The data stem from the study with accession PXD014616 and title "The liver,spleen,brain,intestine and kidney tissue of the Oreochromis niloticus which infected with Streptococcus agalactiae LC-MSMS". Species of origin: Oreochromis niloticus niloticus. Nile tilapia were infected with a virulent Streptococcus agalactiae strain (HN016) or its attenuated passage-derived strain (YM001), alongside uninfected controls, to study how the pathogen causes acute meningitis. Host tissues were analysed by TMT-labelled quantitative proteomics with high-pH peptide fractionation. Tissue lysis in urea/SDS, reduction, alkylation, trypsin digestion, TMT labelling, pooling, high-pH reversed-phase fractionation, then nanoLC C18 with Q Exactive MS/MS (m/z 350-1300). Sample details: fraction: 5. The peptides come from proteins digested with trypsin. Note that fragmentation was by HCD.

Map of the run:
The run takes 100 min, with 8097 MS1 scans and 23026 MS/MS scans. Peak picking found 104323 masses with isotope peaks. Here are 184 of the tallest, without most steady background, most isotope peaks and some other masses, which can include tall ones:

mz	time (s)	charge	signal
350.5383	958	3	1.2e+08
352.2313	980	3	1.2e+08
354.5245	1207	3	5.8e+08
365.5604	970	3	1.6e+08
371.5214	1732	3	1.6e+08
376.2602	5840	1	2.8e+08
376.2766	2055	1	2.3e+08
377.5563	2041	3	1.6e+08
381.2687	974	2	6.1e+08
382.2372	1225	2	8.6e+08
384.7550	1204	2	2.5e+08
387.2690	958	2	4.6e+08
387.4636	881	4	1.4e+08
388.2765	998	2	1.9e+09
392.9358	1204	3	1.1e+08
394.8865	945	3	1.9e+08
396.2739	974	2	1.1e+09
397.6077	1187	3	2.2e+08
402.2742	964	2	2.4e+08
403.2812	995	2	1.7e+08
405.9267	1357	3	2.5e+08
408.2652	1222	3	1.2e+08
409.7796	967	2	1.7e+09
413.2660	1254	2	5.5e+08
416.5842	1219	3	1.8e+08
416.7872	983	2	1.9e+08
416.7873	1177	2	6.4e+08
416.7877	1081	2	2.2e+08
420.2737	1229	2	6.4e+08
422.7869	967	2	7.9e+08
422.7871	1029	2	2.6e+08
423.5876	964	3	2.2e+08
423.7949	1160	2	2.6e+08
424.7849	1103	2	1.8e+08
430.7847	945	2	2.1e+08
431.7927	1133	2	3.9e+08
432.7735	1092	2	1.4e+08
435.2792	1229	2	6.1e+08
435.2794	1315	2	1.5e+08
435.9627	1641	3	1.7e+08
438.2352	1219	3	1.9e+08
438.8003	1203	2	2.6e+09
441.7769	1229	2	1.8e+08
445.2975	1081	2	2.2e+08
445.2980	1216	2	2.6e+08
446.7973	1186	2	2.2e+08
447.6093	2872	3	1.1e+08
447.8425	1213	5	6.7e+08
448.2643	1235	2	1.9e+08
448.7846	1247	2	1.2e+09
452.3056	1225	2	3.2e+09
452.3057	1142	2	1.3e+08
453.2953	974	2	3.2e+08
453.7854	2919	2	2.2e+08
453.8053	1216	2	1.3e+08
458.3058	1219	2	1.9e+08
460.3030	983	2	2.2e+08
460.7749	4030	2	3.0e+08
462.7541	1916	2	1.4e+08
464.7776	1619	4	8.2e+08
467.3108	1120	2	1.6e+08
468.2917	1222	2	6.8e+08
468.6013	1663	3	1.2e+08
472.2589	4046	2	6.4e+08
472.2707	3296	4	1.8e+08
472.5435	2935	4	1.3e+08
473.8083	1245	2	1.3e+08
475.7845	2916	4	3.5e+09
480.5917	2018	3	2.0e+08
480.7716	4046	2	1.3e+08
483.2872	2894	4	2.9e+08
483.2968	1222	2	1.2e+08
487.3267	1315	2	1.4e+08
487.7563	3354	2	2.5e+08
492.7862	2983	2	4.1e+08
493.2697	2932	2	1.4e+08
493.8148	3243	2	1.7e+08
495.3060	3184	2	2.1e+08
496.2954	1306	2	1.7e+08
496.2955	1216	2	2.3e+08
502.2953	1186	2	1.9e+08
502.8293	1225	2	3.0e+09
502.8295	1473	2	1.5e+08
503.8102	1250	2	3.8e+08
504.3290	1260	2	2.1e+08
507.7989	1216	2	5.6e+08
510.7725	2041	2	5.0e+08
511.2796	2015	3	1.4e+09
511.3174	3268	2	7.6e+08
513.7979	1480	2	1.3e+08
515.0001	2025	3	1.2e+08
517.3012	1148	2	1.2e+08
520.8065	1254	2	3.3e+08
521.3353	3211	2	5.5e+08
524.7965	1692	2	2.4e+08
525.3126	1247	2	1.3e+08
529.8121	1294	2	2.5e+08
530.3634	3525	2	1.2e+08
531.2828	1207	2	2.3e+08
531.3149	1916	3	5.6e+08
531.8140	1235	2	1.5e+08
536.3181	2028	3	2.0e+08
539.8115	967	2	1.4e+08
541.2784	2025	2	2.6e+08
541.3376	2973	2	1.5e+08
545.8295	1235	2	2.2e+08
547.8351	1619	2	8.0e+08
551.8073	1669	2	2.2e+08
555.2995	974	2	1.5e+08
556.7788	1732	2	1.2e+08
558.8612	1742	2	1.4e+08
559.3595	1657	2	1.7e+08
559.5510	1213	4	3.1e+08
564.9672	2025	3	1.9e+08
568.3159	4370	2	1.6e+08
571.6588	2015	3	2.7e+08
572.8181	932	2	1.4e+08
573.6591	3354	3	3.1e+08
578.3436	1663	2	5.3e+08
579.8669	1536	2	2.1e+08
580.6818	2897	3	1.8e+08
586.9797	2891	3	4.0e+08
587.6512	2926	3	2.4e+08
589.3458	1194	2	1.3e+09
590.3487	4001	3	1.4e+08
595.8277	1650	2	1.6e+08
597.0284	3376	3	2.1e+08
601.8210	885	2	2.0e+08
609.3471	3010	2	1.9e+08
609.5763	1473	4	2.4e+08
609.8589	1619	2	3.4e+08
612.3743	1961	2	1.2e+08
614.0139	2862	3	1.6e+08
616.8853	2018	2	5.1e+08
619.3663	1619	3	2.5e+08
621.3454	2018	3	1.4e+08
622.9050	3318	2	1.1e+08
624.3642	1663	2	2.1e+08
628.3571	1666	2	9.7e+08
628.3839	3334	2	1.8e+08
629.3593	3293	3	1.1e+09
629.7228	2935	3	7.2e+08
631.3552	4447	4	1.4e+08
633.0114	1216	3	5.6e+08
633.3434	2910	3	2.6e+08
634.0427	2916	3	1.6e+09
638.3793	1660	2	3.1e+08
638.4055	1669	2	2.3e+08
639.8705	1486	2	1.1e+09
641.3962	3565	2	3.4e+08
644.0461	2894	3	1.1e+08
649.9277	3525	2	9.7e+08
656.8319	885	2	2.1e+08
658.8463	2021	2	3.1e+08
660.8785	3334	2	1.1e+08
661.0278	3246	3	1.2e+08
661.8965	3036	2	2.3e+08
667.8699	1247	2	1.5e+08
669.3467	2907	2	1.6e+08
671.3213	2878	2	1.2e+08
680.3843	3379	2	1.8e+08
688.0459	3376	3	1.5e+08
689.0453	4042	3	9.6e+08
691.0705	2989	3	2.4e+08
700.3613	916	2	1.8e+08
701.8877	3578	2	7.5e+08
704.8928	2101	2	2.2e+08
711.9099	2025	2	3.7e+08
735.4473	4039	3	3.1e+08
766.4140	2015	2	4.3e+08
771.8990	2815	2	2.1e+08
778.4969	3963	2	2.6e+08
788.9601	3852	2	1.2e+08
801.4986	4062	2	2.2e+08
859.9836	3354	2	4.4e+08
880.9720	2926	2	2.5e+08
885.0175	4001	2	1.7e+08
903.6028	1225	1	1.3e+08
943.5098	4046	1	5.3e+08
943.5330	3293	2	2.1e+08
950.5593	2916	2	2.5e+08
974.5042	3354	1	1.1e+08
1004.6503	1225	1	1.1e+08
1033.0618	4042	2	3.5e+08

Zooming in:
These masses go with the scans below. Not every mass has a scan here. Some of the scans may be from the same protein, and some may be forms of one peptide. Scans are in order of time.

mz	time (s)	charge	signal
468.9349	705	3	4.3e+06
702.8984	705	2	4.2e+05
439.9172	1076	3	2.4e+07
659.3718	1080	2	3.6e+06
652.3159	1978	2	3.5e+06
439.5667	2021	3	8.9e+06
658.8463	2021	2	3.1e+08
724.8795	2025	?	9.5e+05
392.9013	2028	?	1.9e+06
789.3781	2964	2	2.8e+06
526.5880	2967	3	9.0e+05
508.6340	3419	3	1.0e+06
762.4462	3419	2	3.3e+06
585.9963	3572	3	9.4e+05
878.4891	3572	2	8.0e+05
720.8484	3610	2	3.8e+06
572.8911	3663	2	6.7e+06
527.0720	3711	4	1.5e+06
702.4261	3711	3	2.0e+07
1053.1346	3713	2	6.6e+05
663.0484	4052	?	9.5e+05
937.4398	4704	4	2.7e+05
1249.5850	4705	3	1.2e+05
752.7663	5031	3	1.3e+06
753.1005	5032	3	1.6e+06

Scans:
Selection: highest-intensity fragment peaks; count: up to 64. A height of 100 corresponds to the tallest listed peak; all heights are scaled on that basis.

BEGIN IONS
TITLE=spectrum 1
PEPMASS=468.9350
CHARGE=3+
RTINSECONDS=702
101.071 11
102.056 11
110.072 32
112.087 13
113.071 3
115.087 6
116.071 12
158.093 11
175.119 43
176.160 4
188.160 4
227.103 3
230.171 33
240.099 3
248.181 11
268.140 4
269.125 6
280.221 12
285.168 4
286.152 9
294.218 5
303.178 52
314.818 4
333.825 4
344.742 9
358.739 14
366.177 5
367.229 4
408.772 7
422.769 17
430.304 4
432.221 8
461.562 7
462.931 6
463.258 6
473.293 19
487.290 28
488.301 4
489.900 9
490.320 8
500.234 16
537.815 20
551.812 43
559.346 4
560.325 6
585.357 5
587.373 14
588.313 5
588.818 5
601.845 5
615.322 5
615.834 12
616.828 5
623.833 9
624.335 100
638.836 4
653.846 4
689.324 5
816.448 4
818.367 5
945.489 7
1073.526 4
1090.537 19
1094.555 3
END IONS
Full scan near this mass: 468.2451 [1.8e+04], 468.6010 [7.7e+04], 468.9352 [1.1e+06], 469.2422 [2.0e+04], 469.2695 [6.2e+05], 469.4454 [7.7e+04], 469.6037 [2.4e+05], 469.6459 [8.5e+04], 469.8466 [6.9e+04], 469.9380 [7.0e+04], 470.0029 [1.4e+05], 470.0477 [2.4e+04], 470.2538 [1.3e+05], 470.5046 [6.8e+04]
Top candidate: [TMT6plex]-K[TMT6plex]EQEEQR
Conf.: 99%
From: Troponin T2d, cardiac (tnnt2d, I3JPV4)
Ion assignments: 175.119 is y1, 303.178 is y2, 432.221 is y3, 689.324 is y5, 818.367 is y6, 294.218 is b1(2+), 358.739 is b2(2+), 422.769 is b3(2+), 487.290 is b4(2+), 551.812 is b5(2+), 158.093 is y1-NH3, 285.168 is y2-H2O, 286.152 is y2-NH3, 462.931 is prec-H2O(3+), 463.258 is prec-NH3(3+), 101.071 is imm Q, 102.056 is imm E, 112.087 is imm R-NH3, 230.171 is tag ion

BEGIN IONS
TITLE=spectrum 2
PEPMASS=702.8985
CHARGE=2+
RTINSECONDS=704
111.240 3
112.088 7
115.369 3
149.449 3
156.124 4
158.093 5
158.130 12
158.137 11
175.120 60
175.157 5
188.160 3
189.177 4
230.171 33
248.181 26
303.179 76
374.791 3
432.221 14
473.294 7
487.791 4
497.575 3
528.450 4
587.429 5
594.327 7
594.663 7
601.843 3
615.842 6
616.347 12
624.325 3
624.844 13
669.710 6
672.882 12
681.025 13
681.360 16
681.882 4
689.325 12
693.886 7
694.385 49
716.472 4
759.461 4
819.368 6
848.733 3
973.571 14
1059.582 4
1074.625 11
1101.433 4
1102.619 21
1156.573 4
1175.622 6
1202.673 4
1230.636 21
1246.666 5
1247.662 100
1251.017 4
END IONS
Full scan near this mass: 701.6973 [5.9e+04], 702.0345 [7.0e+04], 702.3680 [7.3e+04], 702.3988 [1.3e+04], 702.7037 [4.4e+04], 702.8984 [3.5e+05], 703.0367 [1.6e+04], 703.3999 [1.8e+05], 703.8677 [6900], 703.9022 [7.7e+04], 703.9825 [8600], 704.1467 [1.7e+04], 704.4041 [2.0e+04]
The same neutral mass as scan 1, in a different charge state and at about the same time. Recurring here: scan 1's y1, y2, y3 and y5.
Top candidate: [TMT6plex]-K[TMT6plex]EQEEQR
Conf.: 90%
From: Troponin T2d, cardiac (tnnt2d, I3JPV4)
Ion assignments: 175.120 is y1, 303.179 is y2, 432.221 is y3, 689.325 is y5, 587.429 is b1, 716.472 is b2, 973.571 is b4, 1102.619 is b5, 615.842 is b6(2+), 158.093 is y1-NH3, 1074.625 is a5, 693.886 is prec-H2O(2+), 694.385 is prec-NH3(2+), 112.088 is imm R-NH3, 230.171 is tag ion

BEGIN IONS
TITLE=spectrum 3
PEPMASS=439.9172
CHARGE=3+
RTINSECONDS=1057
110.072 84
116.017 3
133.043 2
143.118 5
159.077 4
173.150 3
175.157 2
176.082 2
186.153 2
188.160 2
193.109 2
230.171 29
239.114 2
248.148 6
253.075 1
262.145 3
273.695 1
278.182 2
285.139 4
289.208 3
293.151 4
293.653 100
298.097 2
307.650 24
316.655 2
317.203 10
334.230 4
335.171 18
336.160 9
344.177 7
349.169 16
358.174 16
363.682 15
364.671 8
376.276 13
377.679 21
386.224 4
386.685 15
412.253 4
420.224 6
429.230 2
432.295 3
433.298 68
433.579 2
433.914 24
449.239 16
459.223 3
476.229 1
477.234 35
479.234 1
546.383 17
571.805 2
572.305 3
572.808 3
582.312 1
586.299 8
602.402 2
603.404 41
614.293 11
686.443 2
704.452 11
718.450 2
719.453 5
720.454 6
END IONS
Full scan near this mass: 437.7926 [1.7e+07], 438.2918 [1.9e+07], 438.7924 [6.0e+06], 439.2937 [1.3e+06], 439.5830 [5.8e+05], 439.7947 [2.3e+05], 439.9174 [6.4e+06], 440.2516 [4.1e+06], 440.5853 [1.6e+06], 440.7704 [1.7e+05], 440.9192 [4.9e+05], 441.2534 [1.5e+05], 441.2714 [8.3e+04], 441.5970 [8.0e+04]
Top candidate: [TMT6plex]-SC[Carbamidomethyl]HTGLGK[TMT6plex]
Conf.: 99%
From: Serotransferrin (LOC106097915, I3JU26)
Ion assignments: 376.276 is y1, 433.298 is y2, 546.383 is y3, 273.695 is y3(2+), 603.404 is y4, 704.452 is y5, 317.203 is b1, 477.234 is b2, 614.293 is b3, 307.650 is b3(2+), 358.174 is b4(2+), 386.685 is b5(2+), 686.443 is y5-H2O, 412.253 is y6-H2O(2+), 459.223 is b2-H2O, 349.169 is b4-H2O(2+), 377.679 is b5-H2O(2+), 289.208 is a1, 449.239 is a2, 586.299 is a3, 433.914 is prec-H2O(3+), 159.077 is int. TG, 239.114 is int. HT, 298.097 is int. C[Carbamidomethyl]H, 110.072 is imm H, 133.043 is imm C(cam), 230.171 is tag ion

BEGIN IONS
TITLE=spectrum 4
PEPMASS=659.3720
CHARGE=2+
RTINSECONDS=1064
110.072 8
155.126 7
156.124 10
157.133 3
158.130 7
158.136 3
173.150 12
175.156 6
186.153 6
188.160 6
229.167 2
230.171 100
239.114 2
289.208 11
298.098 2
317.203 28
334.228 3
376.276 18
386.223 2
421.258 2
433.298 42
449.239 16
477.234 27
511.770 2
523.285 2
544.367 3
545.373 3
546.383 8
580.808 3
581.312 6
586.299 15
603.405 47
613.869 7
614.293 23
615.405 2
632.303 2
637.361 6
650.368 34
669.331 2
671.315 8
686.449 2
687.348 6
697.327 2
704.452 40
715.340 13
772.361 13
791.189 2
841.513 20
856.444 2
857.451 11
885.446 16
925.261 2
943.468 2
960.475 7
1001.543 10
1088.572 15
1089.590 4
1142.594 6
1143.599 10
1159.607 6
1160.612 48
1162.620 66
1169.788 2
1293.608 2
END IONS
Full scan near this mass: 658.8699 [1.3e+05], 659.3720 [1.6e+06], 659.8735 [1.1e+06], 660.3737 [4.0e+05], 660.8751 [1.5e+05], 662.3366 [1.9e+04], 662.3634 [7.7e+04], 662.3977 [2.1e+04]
Same neutral mass as scan 3, at another charge and at about the same time. The peaks in common include scan 3's b1, b2, b3, y1, y2, y3, y4 and y5.
Top candidate: [TMT6plex]-SC[Carbamidomethyl]HTGLGK[TMT6plex]
Conf.: 99%
From: Serotransferrin (LOC106097915, I3JU26)
Ion assignments: 376.276 is y1, 433.298 is y2, 546.383 is y3, 603.405 is y4, 704.452 is y5, 841.513 is y6, 421.258 is y6(2+), 1001.543 is y7, 317.203 is b1, 477.234 is b2, 614.293 is b3, 715.340 is b4, 772.361 is b5, 885.446 is b6, 697.327 is b4-H2O, 289.208 is a1, 449.239 is a2, 586.299 is a3, 687.348 is a4, 857.451 is a6, 650.368 is prec-H2O(2+), 239.114 is int. HT, 298.098 is int. C[Carbamidomethyl]H, 110.072 is imm H, 230.171 is tag ion

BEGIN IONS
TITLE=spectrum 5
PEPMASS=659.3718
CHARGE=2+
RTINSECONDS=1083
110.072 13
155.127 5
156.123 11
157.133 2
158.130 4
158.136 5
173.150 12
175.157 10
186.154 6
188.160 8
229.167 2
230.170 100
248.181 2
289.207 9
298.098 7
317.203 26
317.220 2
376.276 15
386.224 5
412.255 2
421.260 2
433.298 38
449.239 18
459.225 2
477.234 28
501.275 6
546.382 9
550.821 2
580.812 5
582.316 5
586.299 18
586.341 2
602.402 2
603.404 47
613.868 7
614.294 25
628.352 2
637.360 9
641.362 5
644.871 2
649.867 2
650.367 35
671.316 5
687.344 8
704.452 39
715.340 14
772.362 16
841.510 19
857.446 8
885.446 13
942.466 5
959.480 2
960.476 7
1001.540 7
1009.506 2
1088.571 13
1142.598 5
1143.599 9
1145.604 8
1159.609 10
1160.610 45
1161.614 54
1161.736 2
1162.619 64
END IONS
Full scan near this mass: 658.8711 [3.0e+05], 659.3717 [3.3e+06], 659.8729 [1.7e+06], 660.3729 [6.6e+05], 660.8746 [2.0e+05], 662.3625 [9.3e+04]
Same precursor as scan 4 and at about the same time. The peaks in common include that scan's y1, y2, y3, y4, y5, y6, y6(2+) and y7.
Top candidate: [TMT6plex]-SC[Carbamidomethyl]HTGLGK[TMT6plex]
Conf.: 99%
From: Serotransferrin (LOC106097915, I3JU26)
Ion assignments: 376.276 is y1, 433.298 is y2, 546.382 is y3, 603.404 is y4, 704.452 is y5, 841.510 is y6, 421.260 is y6(2+), 1001.540 is y7, 501.275 is y7(2+), 317.203 is b1, 477.234 is b2, 614.294 is b3, 715.340 is b4, 772.362 is b5, 885.446 is b6, 942.466 is b7, 412.255 is y6-H2O(2+), 459.225 is b2-H2O, 289.207 is a1, 449.239 is a2, 586.299 is a3, 687.344 is a4, 857.446 is a6, 650.367 is prec-H2O(2+), 298.098 is int. C[Carbamidomethyl]H, 110.072 is imm H, 230.170 is tag ion

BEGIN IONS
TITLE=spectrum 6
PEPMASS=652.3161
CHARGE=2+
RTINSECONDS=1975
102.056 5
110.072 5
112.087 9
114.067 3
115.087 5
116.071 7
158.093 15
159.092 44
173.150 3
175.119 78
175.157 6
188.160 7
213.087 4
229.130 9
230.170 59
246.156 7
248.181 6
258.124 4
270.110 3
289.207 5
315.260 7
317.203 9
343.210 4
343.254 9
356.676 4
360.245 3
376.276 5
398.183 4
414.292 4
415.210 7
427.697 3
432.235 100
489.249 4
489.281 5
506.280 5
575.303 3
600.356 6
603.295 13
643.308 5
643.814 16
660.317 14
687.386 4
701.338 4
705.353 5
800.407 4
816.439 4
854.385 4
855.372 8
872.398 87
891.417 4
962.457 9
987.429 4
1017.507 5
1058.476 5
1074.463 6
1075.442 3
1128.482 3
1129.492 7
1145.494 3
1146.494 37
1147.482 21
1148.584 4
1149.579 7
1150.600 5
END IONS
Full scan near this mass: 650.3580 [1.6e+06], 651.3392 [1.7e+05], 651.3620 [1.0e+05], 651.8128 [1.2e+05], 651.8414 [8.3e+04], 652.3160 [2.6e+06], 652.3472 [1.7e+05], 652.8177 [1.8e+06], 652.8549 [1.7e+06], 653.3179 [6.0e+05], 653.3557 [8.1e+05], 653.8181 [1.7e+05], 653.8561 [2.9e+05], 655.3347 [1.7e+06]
Top candidate: [TMT6plex]-SDGNGPDWAR
Conf.: 99%
From: Serotransferrin (LOC106097915, I3JU26)
Ion assignments: 175.119 is y1, 246.156 is y2, 701.338 is y6, 987.429 is y9, 317.203 is b1, 432.235 is b2, 489.249 is b3, 603.295 is b4, 660.317 is b5, 872.398 is b7, 1058.476 is b8, 158.093 is y1-NH3, 229.130 is y2-NH3, 415.210 is y3-NH3, 427.697 is y8-H2O(2+), 854.385 is b7-H2O, 855.372 is b7-NH3, 289.207 is a1, 575.303 is a4, 643.308 is prec-H2O(2+), 213.087 is int. PD, 258.124 is int. WA, 270.110 is int. GPD, 112.087 is imm R-NH3, 159.092 is imm W, 230.170 is tag ion

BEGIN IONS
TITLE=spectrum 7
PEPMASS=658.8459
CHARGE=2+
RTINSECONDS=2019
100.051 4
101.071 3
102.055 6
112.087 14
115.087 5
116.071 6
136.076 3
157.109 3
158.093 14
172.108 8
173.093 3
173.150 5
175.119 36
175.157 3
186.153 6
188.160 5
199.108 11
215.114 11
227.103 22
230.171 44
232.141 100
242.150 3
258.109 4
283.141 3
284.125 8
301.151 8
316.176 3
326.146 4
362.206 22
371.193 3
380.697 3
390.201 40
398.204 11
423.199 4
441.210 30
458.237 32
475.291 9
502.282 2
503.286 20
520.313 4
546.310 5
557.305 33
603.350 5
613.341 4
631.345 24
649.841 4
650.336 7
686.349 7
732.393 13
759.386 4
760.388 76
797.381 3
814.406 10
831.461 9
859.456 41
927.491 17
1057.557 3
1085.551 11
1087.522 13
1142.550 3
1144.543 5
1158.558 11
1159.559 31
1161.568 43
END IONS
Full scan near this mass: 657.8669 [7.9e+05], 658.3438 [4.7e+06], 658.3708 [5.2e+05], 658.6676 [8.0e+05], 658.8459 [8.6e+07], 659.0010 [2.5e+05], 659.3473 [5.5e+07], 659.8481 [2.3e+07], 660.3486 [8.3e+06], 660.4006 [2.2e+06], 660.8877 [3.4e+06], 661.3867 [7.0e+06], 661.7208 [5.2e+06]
Top candidate: [TMT6plex]-C[Carbamidomethyl]LQEVPEGR
Conf.: 99%
From: Serotransferrin (LOC106097915, I3JU26)
Ion assignments: 175.119 is y1, 232.141 is y2, 458.237 is y4, 557.305 is y5, 686.349 is y6, 814.406 is y7, 927.491 is y8, 390.201 is b1, 503.286 is b2, 631.345 is b3, 760.388 is b4, 859.456 is b5, 1085.551 is b7, 157.109 is y1-H2O, 158.093 is y1-NH3, 215.114 is y2-NH3, 441.210 is y4-NH3, 797.381 is y7-NH3, 362.206 is a1, 475.291 is a2, 603.350 is a3, 732.393 is a4, 831.461 is a5, 1057.557 is a7, 649.841 is prec-H2O(2+), 650.336 is prec-NH3(2+), 199.108 is int. PE-CO, 227.103 is int. PE, 242.150 is int. LQ, 258.109 is int. QE, 284.125 is int. PEG, 371.193 is int. LQE, 101.071 is imm Q, 102.055 is imm E, 112.087 is imm R-NH3, 230.171 is tag ion

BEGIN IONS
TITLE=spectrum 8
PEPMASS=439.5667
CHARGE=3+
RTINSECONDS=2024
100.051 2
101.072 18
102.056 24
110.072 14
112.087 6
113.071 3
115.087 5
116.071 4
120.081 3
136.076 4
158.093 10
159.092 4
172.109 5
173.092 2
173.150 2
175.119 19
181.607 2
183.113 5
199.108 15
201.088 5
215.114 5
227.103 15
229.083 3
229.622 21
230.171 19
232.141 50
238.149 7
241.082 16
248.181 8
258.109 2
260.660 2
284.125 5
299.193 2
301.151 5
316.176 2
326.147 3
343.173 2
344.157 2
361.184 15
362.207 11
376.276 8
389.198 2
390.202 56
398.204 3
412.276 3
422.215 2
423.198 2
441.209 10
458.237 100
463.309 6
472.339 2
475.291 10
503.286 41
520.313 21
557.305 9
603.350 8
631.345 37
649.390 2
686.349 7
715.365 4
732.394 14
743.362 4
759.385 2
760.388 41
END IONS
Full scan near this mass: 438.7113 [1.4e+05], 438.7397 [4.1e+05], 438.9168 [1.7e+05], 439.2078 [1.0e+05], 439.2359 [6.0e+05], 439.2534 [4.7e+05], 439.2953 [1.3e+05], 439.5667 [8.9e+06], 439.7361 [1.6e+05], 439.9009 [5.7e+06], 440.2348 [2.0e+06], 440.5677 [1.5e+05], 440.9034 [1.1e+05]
The same neutral mass as scan 7, in a different charge state and at about the same time. Shared peaks include scan 7's b2, b3, b4, y1, y2, y4, y5 and y6.
Top candidate: [TMT6plex]-C[Carbamidomethyl]LQEVPEGR
Conf.: 99%
From: Serotransferrin (LOC106097915, I3JU26)
Ion assignments: 175.119 is y1, 232.141 is y2, 361.184 is y3, 458.237 is y4, 229.622 is y4(2+), 557.305 is y5, 686.349 is y6, 390.202 is b1, 503.286 is b2, 631.345 is b3, 760.388 is b4, 158.093 is y1-NH3, 215.114 is y2-NH3, 343.173 is y3-H2O, 344.157 is y3-NH3, 441.209 is y4-NH3, 743.362 is b4-NH3, 362.207 is a1, 475.291 is a2, 603.350 is a3, 732.394 is a4, 199.108 is int. PE-CO, 227.103 is int. PE, 258.109 is int. QE, 284.125 is int. PEG, 101.072 is imm Q, 102.056 is imm E, 112.087 is imm R-NH3, 230.171 is tag ion

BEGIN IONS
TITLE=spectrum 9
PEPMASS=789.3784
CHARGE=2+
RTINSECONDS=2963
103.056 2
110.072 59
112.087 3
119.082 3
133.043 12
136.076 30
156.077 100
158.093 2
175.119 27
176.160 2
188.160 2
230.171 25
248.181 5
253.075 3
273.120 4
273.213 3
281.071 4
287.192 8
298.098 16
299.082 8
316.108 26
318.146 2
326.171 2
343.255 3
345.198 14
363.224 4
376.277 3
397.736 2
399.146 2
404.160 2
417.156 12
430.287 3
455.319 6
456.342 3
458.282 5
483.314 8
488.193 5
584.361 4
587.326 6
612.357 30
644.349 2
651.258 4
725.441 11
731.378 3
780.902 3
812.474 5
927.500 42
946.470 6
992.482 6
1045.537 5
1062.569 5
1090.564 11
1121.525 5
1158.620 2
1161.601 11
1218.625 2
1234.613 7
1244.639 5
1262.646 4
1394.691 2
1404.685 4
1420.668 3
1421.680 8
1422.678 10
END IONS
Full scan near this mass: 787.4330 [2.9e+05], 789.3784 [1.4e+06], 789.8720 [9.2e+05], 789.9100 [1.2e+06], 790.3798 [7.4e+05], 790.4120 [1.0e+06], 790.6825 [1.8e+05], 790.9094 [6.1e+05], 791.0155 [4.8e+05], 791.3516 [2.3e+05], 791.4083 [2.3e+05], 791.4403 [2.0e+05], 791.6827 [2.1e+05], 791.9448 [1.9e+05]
Top candidate: [TMT6plex]-GPVEISDYATC[Carbamidomethyl]H
Conf.: 99%
From: Serotransferrin (LOC106097915, I3JU26)
Ion assignments: 156.077 is y1, 316.108 is y2, 417.156 is y3, 488.193 is y4, 651.258 is y5, 287.192 is b1, 483.314 is b3, 612.357 is b4, 725.441 is b5, 812.474 is b6, 927.500 is b7, 1090.564 is b8, 1161.601 is b9, 1262.646 is b10, 1422.678 is b11, 298.098 is y2-H2O, 399.146 is y3-H2O, 1244.639 is b10-H2O, 455.319 is a3, 584.361 is a4, 1062.569 is a8, 1394.691 is a11, 326.171 is int. PVE, 110.072 is imm H, 133.043 is imm C(cam), 136.076 is imm Y, 230.171 is tag ion

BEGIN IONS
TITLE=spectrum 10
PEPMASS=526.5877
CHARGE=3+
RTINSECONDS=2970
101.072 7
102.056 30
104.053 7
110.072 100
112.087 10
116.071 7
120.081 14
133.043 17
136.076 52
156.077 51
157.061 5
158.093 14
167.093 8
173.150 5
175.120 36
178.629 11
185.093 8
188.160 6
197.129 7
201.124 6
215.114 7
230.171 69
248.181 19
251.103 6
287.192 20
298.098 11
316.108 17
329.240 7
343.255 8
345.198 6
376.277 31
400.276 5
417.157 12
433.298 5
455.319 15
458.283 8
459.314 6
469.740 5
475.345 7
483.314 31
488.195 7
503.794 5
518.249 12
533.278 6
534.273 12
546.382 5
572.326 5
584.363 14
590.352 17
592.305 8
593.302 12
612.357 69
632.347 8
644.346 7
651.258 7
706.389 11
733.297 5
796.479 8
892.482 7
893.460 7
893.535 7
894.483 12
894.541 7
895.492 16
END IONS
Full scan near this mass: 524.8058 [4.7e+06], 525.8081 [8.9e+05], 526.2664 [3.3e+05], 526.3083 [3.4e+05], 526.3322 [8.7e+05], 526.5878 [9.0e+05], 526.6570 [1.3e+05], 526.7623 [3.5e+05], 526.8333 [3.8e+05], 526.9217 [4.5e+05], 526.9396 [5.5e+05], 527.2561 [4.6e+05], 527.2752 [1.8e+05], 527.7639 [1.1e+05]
The same neutral mass as scan 9, in a different charge state and at about the same time. Shared peaks include that scan's b1, b3, b4, y1, y2, y3, y4 and y5.
Top candidate: [TMT6plex]-GPVEISDYATC[Carbamidomethyl]H
Conf.: 99%
From: Serotransferrin (LOC106097915, I3JU26)
Ion assignments: 156.077 is y1, 316.108 is y2, 417.157 is y3, 488.195 is y4, 651.258 is y5, 287.192 is b1, 483.314 is b3, 612.357 is b4, 298.098 is y2-H2O, 455.319 is a3, 584.363 is a4, 102.056 is imm E, 110.072 is imm H, 133.043 is imm C(cam), 136.076 is imm Y, 230.171 is tag ion

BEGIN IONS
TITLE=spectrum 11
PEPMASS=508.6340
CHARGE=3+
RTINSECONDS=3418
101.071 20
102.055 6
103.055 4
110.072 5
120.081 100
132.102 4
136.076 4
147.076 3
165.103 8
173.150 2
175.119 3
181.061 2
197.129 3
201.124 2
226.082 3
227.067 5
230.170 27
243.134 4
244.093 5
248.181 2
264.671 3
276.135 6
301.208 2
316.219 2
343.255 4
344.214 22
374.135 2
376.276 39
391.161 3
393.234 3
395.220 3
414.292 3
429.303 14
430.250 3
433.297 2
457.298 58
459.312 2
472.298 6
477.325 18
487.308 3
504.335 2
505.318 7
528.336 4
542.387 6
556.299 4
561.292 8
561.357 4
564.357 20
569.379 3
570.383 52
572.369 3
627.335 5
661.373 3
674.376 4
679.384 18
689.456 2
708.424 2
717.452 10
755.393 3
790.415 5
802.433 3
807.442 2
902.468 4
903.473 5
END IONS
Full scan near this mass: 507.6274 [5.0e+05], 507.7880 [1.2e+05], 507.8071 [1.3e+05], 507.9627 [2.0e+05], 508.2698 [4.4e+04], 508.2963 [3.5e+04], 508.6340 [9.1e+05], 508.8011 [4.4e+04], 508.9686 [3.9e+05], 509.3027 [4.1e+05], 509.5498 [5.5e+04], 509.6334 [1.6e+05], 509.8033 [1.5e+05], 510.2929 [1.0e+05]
Top candidate: [TMT6plex]-NLLFQDSTK[TMT6plex]
Conf.: 99%
From: Serotransferrin (LOC106097915, I3JU26)
Ion assignments: 376.276 is y1, 477.325 is y2, 564.357 is y3, 679.384 is y4, 807.442 is y5, 344.214 is b1, 457.298 is b2, 570.383 is b3, 717.452 is b4, 459.312 is y2-H2O, 661.373 is y4-H2O, 790.415 is y5-NH3, 395.220 is y5-H2O(2+), 316.219 is a1, 429.303 is a2, 542.387 is a3, 689.456 is a4, 244.093 is int. QD, 276.135 is int. FQ, 391.161 is int. FQD, 101.071 is imm Q, 120.081 is imm F, 230.170 is tag ion

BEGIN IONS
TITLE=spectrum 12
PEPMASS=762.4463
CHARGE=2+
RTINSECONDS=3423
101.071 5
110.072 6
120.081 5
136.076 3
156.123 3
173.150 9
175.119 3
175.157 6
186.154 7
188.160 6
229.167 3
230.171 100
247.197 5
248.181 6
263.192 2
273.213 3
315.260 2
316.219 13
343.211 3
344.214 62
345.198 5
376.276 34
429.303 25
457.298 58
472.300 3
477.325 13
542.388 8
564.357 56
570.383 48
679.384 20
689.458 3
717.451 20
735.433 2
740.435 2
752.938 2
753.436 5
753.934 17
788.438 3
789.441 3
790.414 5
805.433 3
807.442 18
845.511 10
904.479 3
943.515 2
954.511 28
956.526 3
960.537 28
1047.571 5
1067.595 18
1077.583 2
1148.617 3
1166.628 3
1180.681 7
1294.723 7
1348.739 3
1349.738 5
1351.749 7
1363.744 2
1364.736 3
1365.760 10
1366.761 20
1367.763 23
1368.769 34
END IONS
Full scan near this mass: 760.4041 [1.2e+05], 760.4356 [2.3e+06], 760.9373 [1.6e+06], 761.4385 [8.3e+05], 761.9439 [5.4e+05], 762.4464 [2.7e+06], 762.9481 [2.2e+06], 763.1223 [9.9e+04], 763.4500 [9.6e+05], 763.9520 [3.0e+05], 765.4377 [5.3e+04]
The same neutral mass as scan 11, at another charge and at about the same time. Recurring here: scan 11's b2, b3, b4, y1, y2, y3, y4 and y5.
Top candidate: [TMT6plex]-NLLFQDSTK[TMT6plex]
Conf.: 99%
From: Serotransferrin (LOC106097915, I3JU26)
Ion assignments: 376.276 is y1, 477.325 is y2, 564.357 is y3, 679.384 is y4, 807.442 is y5, 954.511 is y6, 1067.595 is y7, 1180.681 is y8, 344.214 is b1, 457.298 is b2, 570.383 is b3, 717.451 is b4, 845.511 is b5, 960.537 is b6, 1047.571 is b7, 1148.617 is b8, 790.414 is y5-NH3, 943.515 is b6-NH3, 316.219 is a1, 429.303 is a2, 542.388 is a3, 689.458 is a4, 753.436 is prec-H2O(2+), 753.934 is prec-NH3(2+), 101.071 is imm Q, 120.081 is imm F, 230.171 is tag ion

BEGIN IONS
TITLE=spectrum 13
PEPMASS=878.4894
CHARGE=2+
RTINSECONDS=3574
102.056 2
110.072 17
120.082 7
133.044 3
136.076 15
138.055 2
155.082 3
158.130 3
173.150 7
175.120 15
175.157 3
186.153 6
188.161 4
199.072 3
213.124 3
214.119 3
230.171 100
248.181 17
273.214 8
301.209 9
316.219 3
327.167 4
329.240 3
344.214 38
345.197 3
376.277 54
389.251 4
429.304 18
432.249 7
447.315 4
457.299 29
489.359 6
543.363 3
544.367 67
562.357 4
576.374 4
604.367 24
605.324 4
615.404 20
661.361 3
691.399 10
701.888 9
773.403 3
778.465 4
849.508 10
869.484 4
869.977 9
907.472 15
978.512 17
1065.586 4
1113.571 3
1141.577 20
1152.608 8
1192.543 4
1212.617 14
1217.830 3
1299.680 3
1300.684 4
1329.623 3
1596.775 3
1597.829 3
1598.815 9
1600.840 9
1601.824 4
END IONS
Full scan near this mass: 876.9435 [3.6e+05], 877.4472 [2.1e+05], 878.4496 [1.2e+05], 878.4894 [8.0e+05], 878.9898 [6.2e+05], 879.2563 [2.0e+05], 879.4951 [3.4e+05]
Top candidate: [TMT6plex]-NLFSSEAYAPAK[TMT6plex]
Conf.: 99%
From: Serotransferrin (LOC106097915, I3JU26)
Ion assignments: 376.277 is y1, 447.315 is y2, 544.367 is y3, 615.404 is y4, 778.465 is y5, 849.508 is y6, 1065.586 is y8, 1152.608 is y9, 1299.680 is y10, 344.214 is b1, 457.299 is b2, 604.367 is b3, 691.399 is b4, 907.472 is b6, 978.512 is b7, 1141.577 is b8, 1212.617 is b9, 316.219 is a1, 429.304 is a2, 576.374 is a3, 869.484 is prec-H2O(2+), 869.977 is prec-NH3(2+), 102.056 is imm E, 120.082 is imm F, 136.076 is imm Y, 230.171 is tag ion, 1300.684 is y10 13C

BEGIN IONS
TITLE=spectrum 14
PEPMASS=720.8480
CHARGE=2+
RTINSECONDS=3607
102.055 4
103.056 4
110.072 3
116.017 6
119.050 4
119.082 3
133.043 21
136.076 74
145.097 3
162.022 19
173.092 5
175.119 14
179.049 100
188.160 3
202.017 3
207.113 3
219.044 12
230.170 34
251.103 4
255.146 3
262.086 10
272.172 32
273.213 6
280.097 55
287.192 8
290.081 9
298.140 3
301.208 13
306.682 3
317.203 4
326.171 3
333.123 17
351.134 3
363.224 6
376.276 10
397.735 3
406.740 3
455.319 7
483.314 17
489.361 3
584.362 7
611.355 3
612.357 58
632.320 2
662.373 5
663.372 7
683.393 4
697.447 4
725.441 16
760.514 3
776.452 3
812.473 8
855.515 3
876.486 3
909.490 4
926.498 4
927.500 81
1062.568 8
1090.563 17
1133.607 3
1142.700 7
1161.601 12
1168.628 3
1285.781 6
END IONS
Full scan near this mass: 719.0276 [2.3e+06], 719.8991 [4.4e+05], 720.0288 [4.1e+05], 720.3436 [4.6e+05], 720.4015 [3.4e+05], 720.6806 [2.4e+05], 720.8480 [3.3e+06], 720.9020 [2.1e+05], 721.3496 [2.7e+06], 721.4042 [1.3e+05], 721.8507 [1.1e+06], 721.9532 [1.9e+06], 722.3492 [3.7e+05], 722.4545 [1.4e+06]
Compared with scan 10, the neutral mass is about 137.06 Da lighter. Shared peaks include scan 10's b1, b3 and b4. Moved by the same mass: that scan's y2 to 179.049 (y1 here), y3 to 280.097 (y2 here), y4 to 351.134 (y3 here).
Top candidate: [TMT6plex]-GPVEISDYATC[Carbamidomethyl]
Conf.: 99%
From: Serotransferrin (LOC106097915, I3JU26)
Ion assignments: 179.049 is y1, 280.097 is y2, 351.134 is y3, 287.192 is b1, 483.314 is b3, 612.357 is b4, 725.441 is b5, 812.473 is b6, 927.500 is b7, 1090.563 is b8, 1161.601 is b9, 262.086 is y2-H2O, 333.123 is y3-H2O, 909.490 is b7-H2O, 455.319 is a3, 584.362 is a4, 697.447 is a5, 1062.568 is a8, 1133.607 is a9, 145.097 is int. AT-CO, 173.092 is int. AT, 326.171 is int. PVE, 102.055 is imm E, 133.043 is imm C(cam), 136.076 is imm Y, 230.170 is tag ion

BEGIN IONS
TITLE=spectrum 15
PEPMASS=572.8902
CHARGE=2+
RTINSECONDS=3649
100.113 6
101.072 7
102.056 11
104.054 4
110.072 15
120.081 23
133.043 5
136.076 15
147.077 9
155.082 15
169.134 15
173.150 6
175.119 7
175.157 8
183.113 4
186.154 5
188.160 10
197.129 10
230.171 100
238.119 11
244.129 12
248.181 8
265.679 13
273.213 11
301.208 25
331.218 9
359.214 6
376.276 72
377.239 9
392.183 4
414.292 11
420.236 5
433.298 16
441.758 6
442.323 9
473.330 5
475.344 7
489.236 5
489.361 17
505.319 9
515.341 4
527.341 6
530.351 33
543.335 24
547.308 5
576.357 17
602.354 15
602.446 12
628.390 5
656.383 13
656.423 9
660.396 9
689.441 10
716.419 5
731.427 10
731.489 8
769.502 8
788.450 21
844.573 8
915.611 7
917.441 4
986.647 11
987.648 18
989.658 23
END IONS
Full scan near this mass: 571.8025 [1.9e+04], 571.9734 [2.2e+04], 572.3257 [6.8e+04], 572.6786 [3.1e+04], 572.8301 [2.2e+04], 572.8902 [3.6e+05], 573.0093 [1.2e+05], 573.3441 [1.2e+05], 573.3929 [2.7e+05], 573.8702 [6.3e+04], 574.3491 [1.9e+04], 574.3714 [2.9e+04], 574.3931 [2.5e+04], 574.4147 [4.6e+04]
Top candidate: none found

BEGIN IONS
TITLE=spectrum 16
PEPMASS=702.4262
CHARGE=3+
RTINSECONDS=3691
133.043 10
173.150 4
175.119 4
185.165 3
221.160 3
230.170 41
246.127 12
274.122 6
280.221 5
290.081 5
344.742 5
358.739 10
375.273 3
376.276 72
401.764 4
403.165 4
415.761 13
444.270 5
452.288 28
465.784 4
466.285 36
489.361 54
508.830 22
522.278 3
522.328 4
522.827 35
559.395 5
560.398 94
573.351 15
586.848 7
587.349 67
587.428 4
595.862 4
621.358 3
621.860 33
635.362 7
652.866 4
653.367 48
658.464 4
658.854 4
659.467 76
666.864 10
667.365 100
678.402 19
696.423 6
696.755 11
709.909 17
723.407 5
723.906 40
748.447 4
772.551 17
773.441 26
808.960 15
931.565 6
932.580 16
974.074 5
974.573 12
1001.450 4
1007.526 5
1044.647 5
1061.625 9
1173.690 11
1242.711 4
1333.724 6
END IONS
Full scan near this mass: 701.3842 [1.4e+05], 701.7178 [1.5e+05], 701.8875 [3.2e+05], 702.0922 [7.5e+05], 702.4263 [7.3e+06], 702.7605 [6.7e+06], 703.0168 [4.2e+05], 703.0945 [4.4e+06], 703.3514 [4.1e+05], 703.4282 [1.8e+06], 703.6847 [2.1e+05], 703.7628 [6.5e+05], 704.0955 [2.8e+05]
Top candidate: [TMT6plex]-K[TMT6plex]ENTLEC[Carbamidomethyl]IVAIK[TMT6plex]
Conf.: 99%
From: Serotransferrin (LOC106097915, I3JU26)
Ion assignments: 376.276 is y1, 489.361 is y2, 560.398 is y3, 659.467 is y4, 772.551 is y5, 932.580 is y6, 1061.625 is y7, 587.428 is b1, 358.739 is b2(2+), 415.761 is b3(2+), 931.565 is b4, 466.285 is b4(2+), 1044.647 is b5, 522.827 is b5(2+), 1173.690 is b6, 587.349 is b6(2+), 1333.724 is b7, 667.365 is b7(2+), 723.906 is b8(2+), 773.441 is b9(2+), 808.960 is b10(2+), 658.854 is b7-NH3(2+), 696.423 is prec-H2O(3+), 696.755 is prec-NH3(3+), 246.127 is int. C[Carbamidomethyl]I-CO, 274.122 is int. C[Carbamidomethyl]I, 290.081 is int. EC[Carbamidomethyl], 403.165 is int. LEC[Carbamidomethyl], 133.043 is imm C(cam), 230.170 is tag ion

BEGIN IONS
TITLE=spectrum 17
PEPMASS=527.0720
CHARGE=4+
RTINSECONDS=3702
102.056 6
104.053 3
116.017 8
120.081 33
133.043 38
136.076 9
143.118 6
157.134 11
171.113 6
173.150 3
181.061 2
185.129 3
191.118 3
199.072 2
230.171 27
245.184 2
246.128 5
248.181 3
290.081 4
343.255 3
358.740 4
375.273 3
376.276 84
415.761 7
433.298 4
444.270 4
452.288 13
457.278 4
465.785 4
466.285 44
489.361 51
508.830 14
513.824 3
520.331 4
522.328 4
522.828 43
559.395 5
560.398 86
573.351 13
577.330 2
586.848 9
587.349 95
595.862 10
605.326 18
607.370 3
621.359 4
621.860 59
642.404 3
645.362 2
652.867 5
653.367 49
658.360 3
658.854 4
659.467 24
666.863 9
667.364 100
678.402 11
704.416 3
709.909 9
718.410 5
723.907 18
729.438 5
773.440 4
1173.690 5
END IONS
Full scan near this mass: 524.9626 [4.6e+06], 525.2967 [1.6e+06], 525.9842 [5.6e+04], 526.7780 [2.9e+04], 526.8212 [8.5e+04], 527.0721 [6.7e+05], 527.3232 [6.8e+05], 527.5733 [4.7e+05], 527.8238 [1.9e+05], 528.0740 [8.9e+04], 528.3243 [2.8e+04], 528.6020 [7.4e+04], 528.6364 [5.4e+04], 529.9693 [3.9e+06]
Same neutral mass as scan 16, in a different charge state and at about the same time. Recurring here: that scan's b6(2+), b7(2+), b8(2+), b9(2+), y1, y2, y3 and y4.
Top candidate: [TMT6plex]-K[TMT6plex]ENTLEC[Carbamidomethyl]IVAIK[TMT6plex]
Conf.: 99%
From: Serotransferrin (LOC106097915, I3JU26)
Ion assignments: 376.276 is y1, 489.361 is y2, 245.184 is y2(2+), 560.398 is y3, 659.467 is y4, 358.740 is b2(2+), 415.761 is b3(2+), 466.285 is b4(2+), 522.828 is b5(2+), 1173.690 is b6, 587.349 is b6(2+), 667.364 is b7(2+), 723.907 is b8(2+), 773.440 is b9(2+), 457.278 is b4-H2O(2+), 513.824 is b5-H2O(2+), 658.360 is b7-H2O(2+), 658.854 is b7-NH3(2+), 143.118 is int. VA-CO, 157.134 is int. AI-CO, 171.113 is int. VA, 185.129 is int. AI, 290.081 is int. EC[Carbamidomethyl], 102.056 is imm E, 133.043 is imm C(cam), 230.171 is tag ion

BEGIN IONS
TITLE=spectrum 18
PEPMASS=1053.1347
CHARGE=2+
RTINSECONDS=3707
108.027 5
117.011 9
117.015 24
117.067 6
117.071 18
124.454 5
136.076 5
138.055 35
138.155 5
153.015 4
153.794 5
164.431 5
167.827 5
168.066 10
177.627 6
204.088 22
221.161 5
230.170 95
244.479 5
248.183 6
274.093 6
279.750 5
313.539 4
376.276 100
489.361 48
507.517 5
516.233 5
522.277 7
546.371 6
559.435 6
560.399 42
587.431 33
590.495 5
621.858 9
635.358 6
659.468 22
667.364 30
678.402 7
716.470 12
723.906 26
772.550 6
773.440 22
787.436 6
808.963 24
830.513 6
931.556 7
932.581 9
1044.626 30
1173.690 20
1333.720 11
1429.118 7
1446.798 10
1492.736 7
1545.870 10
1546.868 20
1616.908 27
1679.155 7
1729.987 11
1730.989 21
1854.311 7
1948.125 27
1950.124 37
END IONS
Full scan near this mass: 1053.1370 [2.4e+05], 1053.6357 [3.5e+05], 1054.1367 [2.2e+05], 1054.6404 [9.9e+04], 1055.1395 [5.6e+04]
The same neutral mass as scan 16, in a different charge state and at about the same time. The peaks in common include scan 16's b9(2+), b10(2+), y1, y2, y3, y4, y5 and y6.
Top candidate: [TMT6plex]-K[TMT6plex]ENTLEC[Carbamidomethyl]IVAIK[TMT6plex]
Conf.: 99%
From: Serotransferrin (LOC106097915, I3JU26)
Ion assignments: 376.276 is y1, 489.361 is y2, 560.399 is y3, 659.468 is y4, 772.550 is y5, 932.581 is y6, 587.431 is b1, 716.470 is b2, 830.513 is b3, 931.556 is b4, 1173.690 is b6, 1333.720 is b7, 667.364 is b7(2+), 1446.798 is b8, 723.906 is b8(2+), 1545.870 is b9, 773.440 is b9(2+), 1616.908 is b10, 808.963 is b10(2+), 1729.987 is b11, 559.435 is a1, 230.170 is tag ion, 1730.989 is b11 13C

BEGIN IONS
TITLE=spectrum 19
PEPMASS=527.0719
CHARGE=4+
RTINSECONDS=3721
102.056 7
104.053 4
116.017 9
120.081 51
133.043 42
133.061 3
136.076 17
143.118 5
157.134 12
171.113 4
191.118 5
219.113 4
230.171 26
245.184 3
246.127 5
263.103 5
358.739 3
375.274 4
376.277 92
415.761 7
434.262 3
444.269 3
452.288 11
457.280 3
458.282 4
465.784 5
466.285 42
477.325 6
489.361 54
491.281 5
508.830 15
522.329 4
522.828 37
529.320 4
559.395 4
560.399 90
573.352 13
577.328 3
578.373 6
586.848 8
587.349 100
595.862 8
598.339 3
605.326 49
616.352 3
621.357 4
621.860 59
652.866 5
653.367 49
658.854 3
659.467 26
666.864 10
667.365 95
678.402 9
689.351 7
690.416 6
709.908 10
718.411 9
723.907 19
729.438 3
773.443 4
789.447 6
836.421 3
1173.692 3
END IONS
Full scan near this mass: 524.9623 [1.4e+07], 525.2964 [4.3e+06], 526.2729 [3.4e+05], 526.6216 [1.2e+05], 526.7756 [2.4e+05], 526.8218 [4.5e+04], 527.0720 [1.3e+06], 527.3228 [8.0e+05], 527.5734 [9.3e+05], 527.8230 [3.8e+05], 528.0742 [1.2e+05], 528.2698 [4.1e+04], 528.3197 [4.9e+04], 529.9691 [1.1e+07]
Same precursor as scan 17 and at about the same time. Shared peaks include that scan's b7(2+), b8(2+), b9(2+), y1, y2, y2(2+), y3 and y4.
Top candidate: [TMT6plex]-K[TMT6plex]ENTLEC[Carbamidomethyl]IVAIK[TMT6plex]
Conf.: 99%
From: Serotransferrin (LOC106097915, I3JU26)
Ion assignments: 376.277 is y1, 489.361 is y2, 245.184 is y2(2+), 560.399 is y3, 659.467 is y4, 358.739 is b2(2+), 415.761 is b3(2+), 466.285 is b4(2+), 522.828 is b5(2+), 1173.692 is b6, 587.349 is b6(2+), 667.365 is b7(2+), 723.907 is b8(2+), 773.443 is b9(2+), 458.282 is y6-NH3(2+), 457.280 is b4-H2O(2+), 658.854 is b7-NH3(2+), 143.118 is int. VA-CO, 171.113 is int. VA, 102.056 is imm E, 133.043 is imm C(cam), 230.171 is tag ion

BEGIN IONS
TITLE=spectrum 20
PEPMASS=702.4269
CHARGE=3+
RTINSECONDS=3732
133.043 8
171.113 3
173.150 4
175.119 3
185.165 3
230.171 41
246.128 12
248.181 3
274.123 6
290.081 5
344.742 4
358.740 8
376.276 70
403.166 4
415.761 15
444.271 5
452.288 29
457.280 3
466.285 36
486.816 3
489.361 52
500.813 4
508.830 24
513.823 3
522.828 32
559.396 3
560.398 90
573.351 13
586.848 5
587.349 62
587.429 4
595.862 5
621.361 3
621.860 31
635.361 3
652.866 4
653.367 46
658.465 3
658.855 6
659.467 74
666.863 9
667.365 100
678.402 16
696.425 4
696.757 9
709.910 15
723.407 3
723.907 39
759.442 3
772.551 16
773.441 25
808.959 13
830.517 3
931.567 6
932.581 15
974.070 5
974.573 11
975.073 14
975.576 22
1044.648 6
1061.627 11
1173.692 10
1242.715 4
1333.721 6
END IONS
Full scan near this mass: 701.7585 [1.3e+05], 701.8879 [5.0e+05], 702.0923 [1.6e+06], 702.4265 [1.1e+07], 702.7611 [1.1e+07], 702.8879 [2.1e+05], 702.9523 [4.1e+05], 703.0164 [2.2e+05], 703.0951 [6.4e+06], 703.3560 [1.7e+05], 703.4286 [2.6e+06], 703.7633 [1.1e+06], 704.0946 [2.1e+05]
The same neutral mass as scan 17, at another charge and at about the same time. Shared peaks include that scan's b6(2+), b7(2+), b8(2+), b9(2+), y1, y2, y3 and y4.
Top candidate: [TMT6plex]-K[TMT6plex]ENTLEC[Carbamidomethyl]IVAIK[TMT6plex]
Conf.: 99%
From: Serotransferrin (LOC106097915, I3JU26)
Ion assignments: 376.276 is y1, 489.361 is y2, 560.398 is y3, 659.467 is y4, 772.551 is y5, 932.581 is y6, 1061.627 is y7, 587.429 is b1, 358.740 is b2(2+), 830.517 is b3, 415.761 is b3(2+), 931.567 is b4, 466.285 is b4(2+), 1044.648 is b5, 522.828 is b5(2+), 1173.692 is b6, 587.349 is b6(2+), 1333.721 is b7, 667.365 is b7(2+), 723.907 is b8(2+), 773.441 is b9(2+), 808.959 is b10(2+), 457.280 is b4-H2O(2+), 513.823 is b5-H2O(2+), 658.855 is b7-NH3(2+), 696.425 is prec-H2O(3+), 696.757 is prec-NH3(3+), 171.113 is int. VA, 246.128 is int. C[Carbamidomethyl]I-CO, 274.123 is int. C[Carbamidomethyl]I, 290.081 is int. EC[Carbamidomethyl], 403.166 is int. LEC[Carbamidomethyl], 133.043 is imm C(cam), 230.171 is tag ion

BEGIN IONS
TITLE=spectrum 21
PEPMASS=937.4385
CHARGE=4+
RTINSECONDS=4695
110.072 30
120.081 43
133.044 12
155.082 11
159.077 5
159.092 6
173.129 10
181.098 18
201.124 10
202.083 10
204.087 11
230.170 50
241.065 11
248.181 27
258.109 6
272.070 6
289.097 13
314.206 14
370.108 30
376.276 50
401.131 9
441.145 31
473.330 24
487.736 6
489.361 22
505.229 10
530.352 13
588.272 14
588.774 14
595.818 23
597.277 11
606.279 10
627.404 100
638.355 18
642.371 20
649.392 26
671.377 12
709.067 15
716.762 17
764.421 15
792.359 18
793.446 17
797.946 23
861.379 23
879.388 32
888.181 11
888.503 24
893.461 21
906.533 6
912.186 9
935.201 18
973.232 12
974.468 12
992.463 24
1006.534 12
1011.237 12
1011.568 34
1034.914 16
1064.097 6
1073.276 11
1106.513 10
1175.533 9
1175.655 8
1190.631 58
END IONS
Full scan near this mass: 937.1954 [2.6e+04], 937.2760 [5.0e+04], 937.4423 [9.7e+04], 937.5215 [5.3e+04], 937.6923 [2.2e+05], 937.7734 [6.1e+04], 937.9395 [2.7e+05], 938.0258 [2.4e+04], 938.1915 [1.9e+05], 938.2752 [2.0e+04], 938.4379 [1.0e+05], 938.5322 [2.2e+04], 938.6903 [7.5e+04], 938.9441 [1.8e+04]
Top candidate: [TMT6plex]-C[Carbamidomethyl]DTWSINSVSDDTASIEC[Carbamidomethyl]QSAPTVEDC[Carbamidomethyl]LK[TMT6plex]
Conf.: 90%
From: Serotransferrin (LOC106097915, I3JU26)
Ion assignments: 376.276 is y1, 489.361 is y2, 649.392 is y3, 764.421 is y4, 893.461 is y5, 1190.631 is y8, 595.818 is y8(2+), 505.229 is b2, 606.279 is b3, 792.359 is b4, 879.388 is b5, 1106.513 is b7, 588.272 is b3-H2O, 861.379 is b5-H2O, 974.468 is b6-H2O, 1175.533 is b8-H2O, 133.044 is imm C(cam), 159.092 is imm W, 230.170 is tag ion

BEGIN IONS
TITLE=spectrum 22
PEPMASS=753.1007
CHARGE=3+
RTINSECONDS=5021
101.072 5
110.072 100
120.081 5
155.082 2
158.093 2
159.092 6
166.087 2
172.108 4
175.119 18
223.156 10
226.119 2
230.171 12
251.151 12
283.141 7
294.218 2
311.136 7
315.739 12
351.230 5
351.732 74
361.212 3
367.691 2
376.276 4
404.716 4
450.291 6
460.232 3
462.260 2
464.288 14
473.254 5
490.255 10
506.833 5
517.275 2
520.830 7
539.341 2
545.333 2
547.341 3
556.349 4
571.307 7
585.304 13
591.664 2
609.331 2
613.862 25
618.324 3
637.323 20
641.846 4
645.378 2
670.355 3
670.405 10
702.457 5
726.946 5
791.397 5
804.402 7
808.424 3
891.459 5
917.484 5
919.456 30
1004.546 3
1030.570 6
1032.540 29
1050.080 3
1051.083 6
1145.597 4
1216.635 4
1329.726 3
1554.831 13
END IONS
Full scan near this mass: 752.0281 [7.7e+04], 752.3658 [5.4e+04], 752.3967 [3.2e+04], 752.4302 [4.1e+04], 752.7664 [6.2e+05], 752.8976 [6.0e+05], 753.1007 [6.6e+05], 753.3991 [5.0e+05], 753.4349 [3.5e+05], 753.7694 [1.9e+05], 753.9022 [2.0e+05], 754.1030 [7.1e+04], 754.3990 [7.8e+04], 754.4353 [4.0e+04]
Top candidate: [TMT6plex]-K[TMT6plex]DPQLADLIWQSLDR selected as M+1
Conf.: 99%
From: Serotransferrin (LOC106097915, I3JU26)
Ion assignments: 175.119 is y1, 618.324 is y5, 804.402 is y6, 917.484 is y7, 1030.570 is y8, 1145.597 is y9, 1216.635 is y10, 1329.726 is y11, 1554.831 is y13, 294.218 is b1(2+), 702.457 is b2, 351.732 is b2(2+), 464.288 is b4(2+), 520.830 is b5(2+), 556.349 is b6(2+), 613.862 is b7(2+), 670.405 is b8(2+), 726.946 is b9(2+), 158.093 is y1-NH3, 547.341 is b6-H2O(2+), 101.072 is imm Q, 159.092 is imm W, 230.171 is tag ion

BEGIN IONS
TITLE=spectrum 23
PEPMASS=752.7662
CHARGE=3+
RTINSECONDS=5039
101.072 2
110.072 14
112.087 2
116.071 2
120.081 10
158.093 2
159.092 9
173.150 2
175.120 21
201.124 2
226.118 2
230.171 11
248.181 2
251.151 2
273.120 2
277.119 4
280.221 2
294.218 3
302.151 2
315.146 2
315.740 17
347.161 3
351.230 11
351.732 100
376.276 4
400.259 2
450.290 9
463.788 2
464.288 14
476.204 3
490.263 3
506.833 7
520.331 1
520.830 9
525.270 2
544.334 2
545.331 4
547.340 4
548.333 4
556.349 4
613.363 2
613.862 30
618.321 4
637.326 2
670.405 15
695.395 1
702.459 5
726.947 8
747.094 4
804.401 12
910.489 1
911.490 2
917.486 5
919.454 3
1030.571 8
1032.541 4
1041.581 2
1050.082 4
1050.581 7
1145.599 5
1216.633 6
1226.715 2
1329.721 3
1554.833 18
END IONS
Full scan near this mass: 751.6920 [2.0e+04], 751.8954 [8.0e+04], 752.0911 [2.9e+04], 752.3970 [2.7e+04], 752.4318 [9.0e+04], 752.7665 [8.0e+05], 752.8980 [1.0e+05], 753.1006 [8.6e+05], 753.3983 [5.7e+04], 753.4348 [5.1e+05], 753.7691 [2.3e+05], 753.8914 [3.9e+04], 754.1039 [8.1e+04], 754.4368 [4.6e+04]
Top candidate: [TMT6plex]-K[TMT6plex]DPQLADLIWQSLDR
Conf.: 99%
From: Serotransferrin (LOC106097915, I3JU26)
Ion assignments: 175.120 is y1, 490.263 is y4, 618.321 is y5, 804.401 is y6, 917.486 is y7, 1030.571 is y8, 1145.599 is y9, 1216.633 is y10, 1329.721 is y11, 1554.833 is y13, 294.218 is b1(2+), 702.459 is b2, 351.732 is b2(2+), 400.259 is b3(2+), 464.288 is b4(2+), 520.830 is b5(2+), 556.349 is b6(2+), 1226.715 is b7, 613.862 is b7(2+), 670.405 is b8(2+), 726.947 is b9(2+), 1041.581 is b14(2+), 158.093 is y1-NH3, 273.120 is y2-NH3, 547.340 is b6-H2O(2+), 747.094 is prec-NH3(3+), 201.124 is int. SL, 226.118 is int. PQ, 315.146 is int. WQ, 525.270 is int. PQLAD, 101.072 is imm Q, 112.087 is imm R-NH3, 159.092 is imm W, 230.171 is tag ion

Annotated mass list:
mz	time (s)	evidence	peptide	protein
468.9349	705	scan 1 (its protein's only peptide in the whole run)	[TMT6plex]-K[TMT6plex]EQEEQR	tnnt2d (rests on one peptide)
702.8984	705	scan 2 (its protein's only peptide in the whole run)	[TMT6plex]-K[TMT6plex]EQEEQR	tnnt2d (rests on one peptide)
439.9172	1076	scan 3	[TMT6plex]-SC[Carbamidomethyl]HTGLGK[TMT6plex]	Serotransferrin (I3JU26)
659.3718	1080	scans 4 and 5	[TMT6plex]-SC[Carbamidomethyl]HTGLGK[TMT6plex]	Serotransferrin (I3JU26)
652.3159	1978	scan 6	[TMT6plex]-SDGNGPDWAR	Serotransferrin (I3JU26)
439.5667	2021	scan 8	[TMT6plex]-C[Carbamidomethyl]LQEVPEGR	Serotransferrin (I3JU26)
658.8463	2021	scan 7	[TMT6plex]-C[Carbamidomethyl]LQEVPEGR	Serotransferrin (I3JU26)
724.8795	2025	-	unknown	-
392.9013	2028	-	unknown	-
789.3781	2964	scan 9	[TMT6plex]-GPVEISDYATC[Carbamidomethyl]H	Serotransferrin (I3JU26)
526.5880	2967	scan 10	[TMT6plex]-GPVEISDYATC[Carbamidomethyl]H	Serotransferrin (I3JU26)
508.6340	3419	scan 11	[TMT6plex]-NLLFQDSTK[TMT6plex]	Serotransferrin (I3JU26)
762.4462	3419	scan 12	[TMT6plex]-NLLFQDSTK[TMT6plex]	Serotransferrin (I3JU26)
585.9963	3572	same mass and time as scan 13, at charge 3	[TMT6plex]-NLFSSEAYAPAK[TMT6plex]	Serotransferrin (I3JU26)
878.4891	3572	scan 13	[TMT6plex]-NLFSSEAYAPAK[TMT6plex]	Serotransferrin (I3JU26)
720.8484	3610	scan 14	[TMT6plex]-GPVEISDYATC[Carbamidomethyl]	Serotransferrin (I3JU26)
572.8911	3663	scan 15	unknown	-
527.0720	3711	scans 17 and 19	[TMT6plex]-K[TMT6plex]ENTLEC[Carbamidomethyl]IVAIK[TMT6plex]	Serotransferrin (I3JU26)
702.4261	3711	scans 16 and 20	[TMT6plex]-K[TMT6plex]ENTLEC[Carbamidomethyl]IVAIK[TMT6plex]	Serotransferrin (I3JU26)
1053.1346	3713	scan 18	[TMT6plex]-K[TMT6plex]ENTLEC[Carbamidomethyl]IVAIK[TMT6plex]	Serotransferrin (I3JU26)
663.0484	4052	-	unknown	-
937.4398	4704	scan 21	[TMT6plex]-C[Carbamidomethyl]DTWSINSVSDDTASIEC[Carbamidomethyl]QSAPTVEDC[Carbamidomethyl]LK[TMT6plex]	Serotransferrin (I3JU26)
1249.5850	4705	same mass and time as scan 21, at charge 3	[TMT6plex]-C[Carbamidomethyl]DTWSINSVSDDTASIEC[Carbamidomethyl]QSAPTVEDC[Carbamidomethyl]LK[TMT6plex]	Serotransferrin (I3JU26)
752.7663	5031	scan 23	[TMT6plex]-K[TMT6plex]DPQLADLIWQSLDR	Serotransferrin (I3JU26)
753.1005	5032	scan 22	[TMT6plex]-K[TMT6plex]DPQLADLIWQSLDR selected as M+1	Serotransferrin (I3JU26)

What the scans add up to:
- Scans 3, 4, 5, 6, 7, 8, 9, 10, 11, 12, 13, 14, 16, 17, 18, 19, 20, 21, 22 and 23: 10 peptides of Serotransferrin (LOC106097915, I3JU26). These scans cover residues 53-64, 126-133, 263-277, 357-385, 612-623, 881-890, 905-916 and 965-982 of its 1021 residues.